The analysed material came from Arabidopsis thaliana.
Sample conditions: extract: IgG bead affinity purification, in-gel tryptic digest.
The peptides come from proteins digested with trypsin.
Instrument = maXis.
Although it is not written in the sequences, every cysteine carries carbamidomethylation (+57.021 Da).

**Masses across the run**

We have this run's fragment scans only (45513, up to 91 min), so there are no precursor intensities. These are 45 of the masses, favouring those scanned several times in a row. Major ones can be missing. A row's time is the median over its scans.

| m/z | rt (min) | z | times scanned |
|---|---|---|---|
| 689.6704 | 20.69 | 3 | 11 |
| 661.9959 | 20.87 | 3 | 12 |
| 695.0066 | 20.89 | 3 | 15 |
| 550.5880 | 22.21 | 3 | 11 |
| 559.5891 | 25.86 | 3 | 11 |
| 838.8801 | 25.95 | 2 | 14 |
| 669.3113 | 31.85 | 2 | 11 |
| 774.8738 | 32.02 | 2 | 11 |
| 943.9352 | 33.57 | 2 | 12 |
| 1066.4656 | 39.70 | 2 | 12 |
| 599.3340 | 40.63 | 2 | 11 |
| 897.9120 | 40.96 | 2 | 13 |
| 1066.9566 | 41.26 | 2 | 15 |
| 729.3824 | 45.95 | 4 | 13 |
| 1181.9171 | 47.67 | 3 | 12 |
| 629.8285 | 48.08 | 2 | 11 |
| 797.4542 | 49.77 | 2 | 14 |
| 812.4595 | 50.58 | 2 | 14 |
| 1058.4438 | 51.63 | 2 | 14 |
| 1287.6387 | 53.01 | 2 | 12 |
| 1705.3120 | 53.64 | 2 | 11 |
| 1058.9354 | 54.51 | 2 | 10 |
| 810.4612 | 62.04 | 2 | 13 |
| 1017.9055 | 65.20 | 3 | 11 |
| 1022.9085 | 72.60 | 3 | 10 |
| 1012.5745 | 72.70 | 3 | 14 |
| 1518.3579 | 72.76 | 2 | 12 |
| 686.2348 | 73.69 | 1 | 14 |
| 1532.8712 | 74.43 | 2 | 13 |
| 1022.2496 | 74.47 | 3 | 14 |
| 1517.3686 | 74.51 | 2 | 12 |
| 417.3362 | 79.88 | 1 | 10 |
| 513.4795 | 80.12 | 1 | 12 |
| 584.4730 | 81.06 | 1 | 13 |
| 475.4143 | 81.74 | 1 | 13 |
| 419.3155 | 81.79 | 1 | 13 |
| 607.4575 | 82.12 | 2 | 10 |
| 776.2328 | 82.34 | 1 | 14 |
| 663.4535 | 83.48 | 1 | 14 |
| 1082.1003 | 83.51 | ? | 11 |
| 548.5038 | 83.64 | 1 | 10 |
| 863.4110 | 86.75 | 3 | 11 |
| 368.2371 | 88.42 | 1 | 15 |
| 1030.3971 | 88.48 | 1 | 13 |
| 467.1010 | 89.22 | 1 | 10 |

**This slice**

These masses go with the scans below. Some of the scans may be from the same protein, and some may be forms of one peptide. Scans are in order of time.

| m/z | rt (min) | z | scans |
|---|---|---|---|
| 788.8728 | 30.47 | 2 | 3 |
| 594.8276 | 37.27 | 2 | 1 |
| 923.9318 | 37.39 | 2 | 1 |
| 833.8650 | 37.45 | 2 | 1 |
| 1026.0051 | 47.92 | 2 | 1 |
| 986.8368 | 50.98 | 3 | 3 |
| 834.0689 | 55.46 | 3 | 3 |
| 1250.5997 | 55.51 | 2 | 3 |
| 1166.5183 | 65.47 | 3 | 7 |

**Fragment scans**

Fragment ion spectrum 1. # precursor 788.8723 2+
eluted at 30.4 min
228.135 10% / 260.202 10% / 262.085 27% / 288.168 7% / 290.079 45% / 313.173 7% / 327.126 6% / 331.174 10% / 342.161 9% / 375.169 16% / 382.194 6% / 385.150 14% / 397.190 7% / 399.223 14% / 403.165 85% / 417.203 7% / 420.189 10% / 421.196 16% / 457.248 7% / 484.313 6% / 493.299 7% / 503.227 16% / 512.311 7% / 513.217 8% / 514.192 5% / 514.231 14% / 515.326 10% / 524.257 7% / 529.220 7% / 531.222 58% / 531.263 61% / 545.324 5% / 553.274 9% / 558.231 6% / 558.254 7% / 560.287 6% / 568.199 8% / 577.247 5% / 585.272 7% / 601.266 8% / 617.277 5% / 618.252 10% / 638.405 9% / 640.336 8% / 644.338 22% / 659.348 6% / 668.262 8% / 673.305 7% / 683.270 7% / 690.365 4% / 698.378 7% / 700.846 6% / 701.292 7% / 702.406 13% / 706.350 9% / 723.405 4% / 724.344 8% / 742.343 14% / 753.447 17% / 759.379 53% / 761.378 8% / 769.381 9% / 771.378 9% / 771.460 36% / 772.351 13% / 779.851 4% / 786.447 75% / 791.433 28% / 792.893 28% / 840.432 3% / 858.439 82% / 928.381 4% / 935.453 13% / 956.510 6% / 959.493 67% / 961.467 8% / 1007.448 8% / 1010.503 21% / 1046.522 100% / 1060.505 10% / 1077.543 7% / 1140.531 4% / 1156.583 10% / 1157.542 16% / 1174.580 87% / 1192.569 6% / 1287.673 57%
Peak labels: y4 531.263, y5 644.338, y6 759.379, y7 858.439, y8 959.493, y9 1046.522, y10 1174.580, y11 1287.673, b2 290.079, b3 403.165, b4 531.222, b5 618.252, y4-NH3 514.231, y6-NH3 742.343, y7-H2O 840.432, y10-H2O 1156.583, y10-NH3 1157.542, b3-H2O 385.150, b4-H2O 513.217, b4-NH3 514.192, b6-H2O 701.292, a2 262.085, a3 375.169, a4 503.227, int. LN 228.135
Ranked matches:
  CELQSTVDLNNQR (99%)

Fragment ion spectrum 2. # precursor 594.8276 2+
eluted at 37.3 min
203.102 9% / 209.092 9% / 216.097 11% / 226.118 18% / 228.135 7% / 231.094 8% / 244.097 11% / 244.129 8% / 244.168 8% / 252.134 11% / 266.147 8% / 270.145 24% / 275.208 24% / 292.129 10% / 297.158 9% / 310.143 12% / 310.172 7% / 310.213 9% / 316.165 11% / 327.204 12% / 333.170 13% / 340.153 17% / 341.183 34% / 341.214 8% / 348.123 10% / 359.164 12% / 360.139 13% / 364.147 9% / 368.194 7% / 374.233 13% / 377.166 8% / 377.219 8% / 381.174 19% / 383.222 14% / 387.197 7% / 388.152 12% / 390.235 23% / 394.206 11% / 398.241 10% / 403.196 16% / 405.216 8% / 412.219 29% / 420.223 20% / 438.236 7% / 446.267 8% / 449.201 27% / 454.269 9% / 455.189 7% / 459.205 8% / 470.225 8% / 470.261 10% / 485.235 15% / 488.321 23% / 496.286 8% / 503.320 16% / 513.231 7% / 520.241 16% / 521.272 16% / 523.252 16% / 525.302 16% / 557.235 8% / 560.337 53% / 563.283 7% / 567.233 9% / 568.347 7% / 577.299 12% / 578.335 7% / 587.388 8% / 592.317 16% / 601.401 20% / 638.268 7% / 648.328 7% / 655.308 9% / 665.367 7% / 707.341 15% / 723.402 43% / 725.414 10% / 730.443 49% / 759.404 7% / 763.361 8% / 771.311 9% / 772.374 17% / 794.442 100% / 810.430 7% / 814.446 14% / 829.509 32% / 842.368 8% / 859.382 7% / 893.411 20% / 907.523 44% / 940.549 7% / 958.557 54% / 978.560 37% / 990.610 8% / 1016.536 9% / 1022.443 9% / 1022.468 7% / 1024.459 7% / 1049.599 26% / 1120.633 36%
Peak labels: y4 488.321, y5 601.401, y6 730.443, y7 829.509, y8 958.557, b2 231.094, b3 360.139, b4 459.205, y8-H2O 940.549, a2 203.102
Ranked matches:
  TEEVELLVTR (90%)

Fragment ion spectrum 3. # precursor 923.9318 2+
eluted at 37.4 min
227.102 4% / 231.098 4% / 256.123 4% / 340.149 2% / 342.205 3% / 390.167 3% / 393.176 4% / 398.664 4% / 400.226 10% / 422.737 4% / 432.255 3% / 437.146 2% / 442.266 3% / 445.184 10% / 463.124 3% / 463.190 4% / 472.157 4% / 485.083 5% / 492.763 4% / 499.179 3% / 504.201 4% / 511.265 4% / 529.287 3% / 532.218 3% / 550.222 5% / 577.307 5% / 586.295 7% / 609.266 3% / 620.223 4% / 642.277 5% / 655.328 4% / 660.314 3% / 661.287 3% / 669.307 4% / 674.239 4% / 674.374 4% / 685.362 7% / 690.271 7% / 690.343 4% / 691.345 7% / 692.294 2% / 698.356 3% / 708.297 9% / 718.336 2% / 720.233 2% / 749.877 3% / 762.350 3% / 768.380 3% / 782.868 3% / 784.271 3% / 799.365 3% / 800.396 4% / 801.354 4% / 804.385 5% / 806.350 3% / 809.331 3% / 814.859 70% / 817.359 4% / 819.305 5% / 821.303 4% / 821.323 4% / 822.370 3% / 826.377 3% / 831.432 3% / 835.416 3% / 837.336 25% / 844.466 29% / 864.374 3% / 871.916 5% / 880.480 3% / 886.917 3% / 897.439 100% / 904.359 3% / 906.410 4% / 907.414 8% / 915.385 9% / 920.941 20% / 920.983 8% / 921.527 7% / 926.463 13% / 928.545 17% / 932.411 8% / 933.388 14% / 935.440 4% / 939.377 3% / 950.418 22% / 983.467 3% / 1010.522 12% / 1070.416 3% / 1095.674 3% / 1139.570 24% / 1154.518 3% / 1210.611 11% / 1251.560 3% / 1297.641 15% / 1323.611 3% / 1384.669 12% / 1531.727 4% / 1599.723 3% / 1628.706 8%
Peak labels: y3 400.226, y5 586.295, y6 685.362, y7 800.396, y8 897.439, y9 1010.522, y10 1139.570, y11 1210.611, y12 1297.641, y13 1384.669, y14 1531.727, b4 463.190, b5 550.222, b7 708.297, b8 837.336, b9 950.418, b4-H2O 445.184, b5-H2O 532.218, b6-NH3 620.223, b7-H2O 690.271, b9-H2O 932.411, b9-NH3 933.388, int. FSSA 393.176
Ranked matches:
  NNSFSSAEIPDVADQPR (99%)

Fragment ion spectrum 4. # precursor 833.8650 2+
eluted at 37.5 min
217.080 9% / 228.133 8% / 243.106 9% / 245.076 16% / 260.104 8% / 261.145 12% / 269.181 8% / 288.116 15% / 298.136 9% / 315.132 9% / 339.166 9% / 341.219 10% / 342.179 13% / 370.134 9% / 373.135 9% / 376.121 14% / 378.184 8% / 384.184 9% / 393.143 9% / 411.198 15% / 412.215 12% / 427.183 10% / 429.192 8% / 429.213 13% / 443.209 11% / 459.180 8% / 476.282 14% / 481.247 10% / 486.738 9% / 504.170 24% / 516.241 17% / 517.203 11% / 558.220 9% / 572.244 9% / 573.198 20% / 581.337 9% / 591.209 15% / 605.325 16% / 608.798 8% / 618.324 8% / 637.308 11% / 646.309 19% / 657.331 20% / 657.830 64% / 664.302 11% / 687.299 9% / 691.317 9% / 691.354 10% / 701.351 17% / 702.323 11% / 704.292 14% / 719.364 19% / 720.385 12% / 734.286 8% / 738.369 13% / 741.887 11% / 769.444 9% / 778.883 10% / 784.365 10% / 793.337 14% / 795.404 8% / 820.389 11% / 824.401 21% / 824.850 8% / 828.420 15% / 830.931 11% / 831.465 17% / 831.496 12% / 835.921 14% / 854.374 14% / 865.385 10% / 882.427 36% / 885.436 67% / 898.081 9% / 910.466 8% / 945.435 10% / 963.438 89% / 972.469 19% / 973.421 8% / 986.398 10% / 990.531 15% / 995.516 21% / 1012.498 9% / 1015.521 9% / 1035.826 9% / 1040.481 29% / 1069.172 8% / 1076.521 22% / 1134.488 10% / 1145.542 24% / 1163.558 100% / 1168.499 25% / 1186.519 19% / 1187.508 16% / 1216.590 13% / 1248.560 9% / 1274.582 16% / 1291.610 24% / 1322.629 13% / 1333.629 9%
Peak labels: y4 476.282, y5 605.325, y6 719.364, y8 963.438, y9 1076.521, y10 1163.558, y11 1291.610, y11^2+ 646.309, b2 245.076, b3 376.121, b5 591.209, b6 704.292, y6-H2O 701.351, y8-H2O 945.435, y10-H2O 1145.542, y11-NH3 1274.582, y11-H2O^2+ 637.308, b5-H2O 573.198, a2 217.080
Ranked matches:
  DEMQSLEDNETLSR (99%)

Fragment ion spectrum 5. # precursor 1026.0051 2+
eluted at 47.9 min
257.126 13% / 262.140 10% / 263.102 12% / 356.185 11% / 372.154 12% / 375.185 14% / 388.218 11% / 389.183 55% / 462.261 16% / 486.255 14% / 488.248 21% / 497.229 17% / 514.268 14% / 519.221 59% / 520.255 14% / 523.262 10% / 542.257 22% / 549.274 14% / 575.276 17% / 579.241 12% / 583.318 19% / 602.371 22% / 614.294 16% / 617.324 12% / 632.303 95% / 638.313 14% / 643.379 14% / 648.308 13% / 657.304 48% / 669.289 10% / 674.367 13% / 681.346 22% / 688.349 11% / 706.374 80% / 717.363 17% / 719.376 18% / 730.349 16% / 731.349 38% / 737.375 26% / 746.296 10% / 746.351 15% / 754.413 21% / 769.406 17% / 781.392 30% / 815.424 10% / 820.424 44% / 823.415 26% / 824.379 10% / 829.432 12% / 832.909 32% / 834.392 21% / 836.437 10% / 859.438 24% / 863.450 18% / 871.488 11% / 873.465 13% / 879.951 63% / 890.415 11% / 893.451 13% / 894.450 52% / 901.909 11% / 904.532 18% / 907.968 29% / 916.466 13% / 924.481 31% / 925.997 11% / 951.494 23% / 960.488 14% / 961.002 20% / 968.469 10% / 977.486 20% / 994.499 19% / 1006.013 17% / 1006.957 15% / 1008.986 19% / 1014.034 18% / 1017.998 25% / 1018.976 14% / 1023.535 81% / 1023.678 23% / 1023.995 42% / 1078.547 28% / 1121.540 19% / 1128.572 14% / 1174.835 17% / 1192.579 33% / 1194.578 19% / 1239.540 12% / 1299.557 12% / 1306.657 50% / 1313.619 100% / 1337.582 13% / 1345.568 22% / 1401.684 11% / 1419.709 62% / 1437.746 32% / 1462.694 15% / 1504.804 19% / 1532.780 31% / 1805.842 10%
Peak labels: y5 602.371, y7 863.450, y8 977.486, y9 1078.547, y10 1192.579, y12 1419.709, y13 1532.780, b2 263.102, b5 519.221, b6 632.303, b7 746.351, b8 859.438, b16 1805.842, y12-H2O 1401.684, b6-H2O 614.294
Ranked matches:
  DFAGQINLNTNNM(ox)WGIVK (99%)

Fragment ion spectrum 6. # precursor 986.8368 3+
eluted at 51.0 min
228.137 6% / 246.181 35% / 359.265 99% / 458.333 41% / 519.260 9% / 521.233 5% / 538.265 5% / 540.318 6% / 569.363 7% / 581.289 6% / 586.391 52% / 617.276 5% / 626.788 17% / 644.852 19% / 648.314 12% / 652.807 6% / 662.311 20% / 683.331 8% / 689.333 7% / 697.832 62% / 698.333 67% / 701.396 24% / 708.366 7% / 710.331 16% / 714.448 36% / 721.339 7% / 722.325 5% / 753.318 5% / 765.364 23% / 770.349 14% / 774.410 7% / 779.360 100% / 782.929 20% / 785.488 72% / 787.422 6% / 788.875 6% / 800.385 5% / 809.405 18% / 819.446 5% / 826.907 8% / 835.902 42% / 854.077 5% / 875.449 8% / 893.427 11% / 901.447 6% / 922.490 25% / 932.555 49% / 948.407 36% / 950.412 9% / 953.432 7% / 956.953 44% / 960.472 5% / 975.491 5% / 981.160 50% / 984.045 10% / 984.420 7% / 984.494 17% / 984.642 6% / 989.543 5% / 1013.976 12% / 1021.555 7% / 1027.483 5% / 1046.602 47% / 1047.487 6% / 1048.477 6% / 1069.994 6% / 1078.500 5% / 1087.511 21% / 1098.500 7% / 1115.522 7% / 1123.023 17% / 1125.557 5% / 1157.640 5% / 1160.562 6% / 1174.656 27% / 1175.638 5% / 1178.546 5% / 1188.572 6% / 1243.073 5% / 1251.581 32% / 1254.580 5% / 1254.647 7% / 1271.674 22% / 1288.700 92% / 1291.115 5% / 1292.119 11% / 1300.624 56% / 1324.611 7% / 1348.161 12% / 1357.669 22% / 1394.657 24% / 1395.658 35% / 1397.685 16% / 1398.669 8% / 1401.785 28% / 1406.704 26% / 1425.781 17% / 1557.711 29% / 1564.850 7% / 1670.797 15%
Peak labels: y2 246.181, y3 359.265, y4 458.333, y5 586.391, y6 714.448, y7 785.488, y8 932.555, y9 1046.602, y10 1174.656, y11 1288.700, y11^2+ 644.852, y12 1401.785, y12^2+ 701.396, y13 1564.850, y13^2+ 782.929, b7 753.318, b9 953.432, b12^2+ 626.788, b13^2+ 662.311, b14 1394.657, b14^2+ 697.832, b15 1557.711, b15^2+ 779.360, b16 1670.797, b16^2+ 835.902, b18^2+ 956.953, b19^2+ 1013.976, b20^2+ 1087.511, b21^2+ 1123.023, b24^2+ 1300.624, b26^2+ 1406.704, y5-NH3 569.363, y10-NH3 1157.640, y11-NH3 1271.674, y13-NH3^2+ 774.410, b15-H2O^2+ 770.349, b16-H2O^2+ 826.907, b20-H2O^2+ 1078.500, b22-NH3^2+ 1178.546, b24-NH3^2+ 1292.119, b25-H2O^2+ 1348.161, b26-H2O^2+ 1397.685, precursor-NH3^3+ 981.160, int. YINQ 519.260, b14^2+ isotope 698.333, b14 isotope 1395.658
Ranked matches:
  DDINSAHSLGLEAAYINQNFAQQVLVK (99%)

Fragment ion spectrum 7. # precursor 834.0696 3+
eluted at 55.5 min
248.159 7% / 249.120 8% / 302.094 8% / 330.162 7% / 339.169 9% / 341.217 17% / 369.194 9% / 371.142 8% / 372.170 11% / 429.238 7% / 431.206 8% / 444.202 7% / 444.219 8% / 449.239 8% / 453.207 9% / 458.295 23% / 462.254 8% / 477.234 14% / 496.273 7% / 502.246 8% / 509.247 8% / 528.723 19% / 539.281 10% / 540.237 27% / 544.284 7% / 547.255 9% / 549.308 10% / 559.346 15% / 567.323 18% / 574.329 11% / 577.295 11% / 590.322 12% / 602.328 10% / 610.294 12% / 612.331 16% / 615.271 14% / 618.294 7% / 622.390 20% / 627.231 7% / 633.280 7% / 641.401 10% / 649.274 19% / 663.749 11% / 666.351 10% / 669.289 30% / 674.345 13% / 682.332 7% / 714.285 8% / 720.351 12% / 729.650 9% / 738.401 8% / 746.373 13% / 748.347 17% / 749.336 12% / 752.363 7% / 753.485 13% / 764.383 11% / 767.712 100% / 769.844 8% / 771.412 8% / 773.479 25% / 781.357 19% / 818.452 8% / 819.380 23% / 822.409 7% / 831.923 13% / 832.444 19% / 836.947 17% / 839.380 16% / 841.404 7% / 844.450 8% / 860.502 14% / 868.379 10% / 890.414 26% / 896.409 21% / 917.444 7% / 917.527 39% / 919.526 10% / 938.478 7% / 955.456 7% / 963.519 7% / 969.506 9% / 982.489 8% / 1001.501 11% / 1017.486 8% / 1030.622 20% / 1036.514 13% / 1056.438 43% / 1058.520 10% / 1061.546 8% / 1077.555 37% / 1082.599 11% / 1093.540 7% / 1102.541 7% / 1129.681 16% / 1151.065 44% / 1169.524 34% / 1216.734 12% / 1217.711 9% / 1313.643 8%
Peak labels: y3 453.207, y4 540.237, y5 669.289, y7 839.380, y8 896.409, y9 1056.438, y9^2+ 528.723, y10 1169.524, b4 449.239, b7 764.383, y18-H2O^2+ 1017.486, b7-H2O 746.373, b12-H2O 1313.643
Ranked matches:
  LSFTVSEPEDLLLCGGLESYDR (90%)

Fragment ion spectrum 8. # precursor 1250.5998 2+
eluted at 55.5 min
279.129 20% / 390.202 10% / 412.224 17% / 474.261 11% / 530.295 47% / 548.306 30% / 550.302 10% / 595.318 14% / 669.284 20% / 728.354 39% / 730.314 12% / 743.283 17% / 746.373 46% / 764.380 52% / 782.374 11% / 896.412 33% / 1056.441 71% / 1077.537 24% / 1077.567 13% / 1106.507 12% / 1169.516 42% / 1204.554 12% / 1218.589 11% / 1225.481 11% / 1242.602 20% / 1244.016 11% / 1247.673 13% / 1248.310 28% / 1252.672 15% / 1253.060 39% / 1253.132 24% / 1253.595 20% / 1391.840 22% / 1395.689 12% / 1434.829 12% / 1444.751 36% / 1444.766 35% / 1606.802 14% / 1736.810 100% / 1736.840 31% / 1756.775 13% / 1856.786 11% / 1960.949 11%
Same neutral mass as scan 7, in a different charge state and at about the same time. The peaks in common include that scan's b7, y5, y8, y9 and y10.
Peak labels: y5 669.284, y6 782.374, y8 896.412, y9 1056.441, y10 1169.516, y12 1395.689, y15 1736.810, b5 548.306, b7 764.380, b11 1218.589, b13 1444.751, b18 1960.949, b5-H2O 530.295, b7-H2O 746.373
Ranked matches:
  LSFTVSEPEDLLLCGGLESYDR (90%)

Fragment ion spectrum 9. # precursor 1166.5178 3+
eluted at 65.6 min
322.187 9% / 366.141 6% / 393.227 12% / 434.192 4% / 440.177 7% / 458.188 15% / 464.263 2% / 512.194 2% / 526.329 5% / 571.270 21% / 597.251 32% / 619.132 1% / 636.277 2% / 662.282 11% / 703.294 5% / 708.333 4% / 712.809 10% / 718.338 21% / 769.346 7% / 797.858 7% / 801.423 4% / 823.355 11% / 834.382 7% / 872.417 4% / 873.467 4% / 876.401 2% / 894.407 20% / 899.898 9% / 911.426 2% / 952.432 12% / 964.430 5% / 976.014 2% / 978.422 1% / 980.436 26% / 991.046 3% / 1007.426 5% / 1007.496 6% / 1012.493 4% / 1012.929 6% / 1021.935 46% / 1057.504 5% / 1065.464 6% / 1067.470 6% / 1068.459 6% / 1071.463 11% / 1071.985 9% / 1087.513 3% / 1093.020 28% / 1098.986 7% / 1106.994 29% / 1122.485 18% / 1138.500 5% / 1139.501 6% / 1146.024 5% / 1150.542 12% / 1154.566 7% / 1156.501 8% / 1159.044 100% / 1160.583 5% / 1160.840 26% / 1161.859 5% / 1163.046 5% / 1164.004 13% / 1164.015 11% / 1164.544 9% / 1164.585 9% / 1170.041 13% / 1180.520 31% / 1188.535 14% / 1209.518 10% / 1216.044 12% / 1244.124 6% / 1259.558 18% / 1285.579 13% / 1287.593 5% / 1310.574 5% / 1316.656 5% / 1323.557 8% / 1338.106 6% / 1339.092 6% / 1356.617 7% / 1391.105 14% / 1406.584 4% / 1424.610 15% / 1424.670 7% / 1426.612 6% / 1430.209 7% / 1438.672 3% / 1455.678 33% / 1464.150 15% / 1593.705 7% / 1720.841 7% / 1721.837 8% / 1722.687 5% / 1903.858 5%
Peak labels: y2 322.187, y3 393.227, y4 464.263, y6 708.333, y7 823.355, y8 894.407, y10 1065.464, y11 1122.485, y12 1209.518, y13 1323.557, y13^2+ 662.282, y14 1424.610, y14^2+ 712.809, y15^2+ 769.346, y16^2+ 797.858, y18^2+ 899.898, y19^2+ 964.430, y20^2+ 1021.935, y21^2+ 1071.463, y22^2+ 1106.994, y23^2+ 1180.520, y24^2+ 1216.044, y25^2+ 1259.558, y28^2+ 1464.150, b5 458.188, b6 571.270, b7 718.338, b9 980.436, b10 1067.470, b11 1138.500, b12 1285.579, b13 1356.617, b14 1455.678, b18 1903.858, y8-H2O 876.401, y14-H2O 1406.584, y20-H2O^2+ 1012.929, b5-H2O 440.177, precursor-NH3^3+ 1160.840, b11 isotope 1139.501
Ranked matches:
  SDPSAIFDFSAFAVDEGFGLTNSGGNADEDAAFR (99%)

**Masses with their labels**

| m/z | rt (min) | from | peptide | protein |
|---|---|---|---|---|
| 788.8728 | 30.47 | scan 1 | CELQSTVDLNNQR | Eukaryotic translation initiation factor 3 subunit D (Q9FKV6) |
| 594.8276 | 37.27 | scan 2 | TEEVELLVTR | RING-type domain-containing protein (A0A5S9YAW4) |
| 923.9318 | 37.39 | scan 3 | NNSFSSAEIPDVADQPR | RING-type domain-containing protein (A0A5S9YAW4) |
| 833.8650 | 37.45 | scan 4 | DEMQSLEDNETLSR | RING-type domain-containing protein (A0A5S9YAW4) |
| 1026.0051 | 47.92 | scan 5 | DFAGQINLNTNNM(ox)WGIVK | Eukaryotic translation initiation factor 3 subunit D (Q9FKV6) |
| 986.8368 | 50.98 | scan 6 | DDINSAHSLGLEAAYINQNFAQQVLVK | Eukaryotic translation initiation factor 3 subunit D (Q9FKV6) |
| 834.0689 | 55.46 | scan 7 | LSFTVSEPEDLLLCGGLESYDR | Eukaryotic translation initiation factor 3 subunit D (Q9FKV6) |
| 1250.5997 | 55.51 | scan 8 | LSFTVSEPEDLLLCGGLESYDR | Eukaryotic translation initiation factor 3 subunit D (Q9FKV6) |
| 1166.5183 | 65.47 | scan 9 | SDPSAIFDFSAFAVDEGFGLTNSGGNADEDAAFR | Eukaryotic translation initiation factor 3 subunit D (Q9FKV6) |

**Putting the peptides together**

- Scans 1, 5, 6, 7, 8 and 9: 5 peptides of Eukaryotic translation initiation factor 3 subunit D (At5g44320, Q9FKV6). These scans cover residues 74-107, 201-222, 323-349, 391-403 and 489-506 of its 588 residues.
- Scans 2, 3 and 4: 3 peptides of RING-type domain-containing protein (C24_LOCUS24465, A0A5S9YAW4). These scans cover residues 5-21, 455-464 and 489-502 of its 525 residues.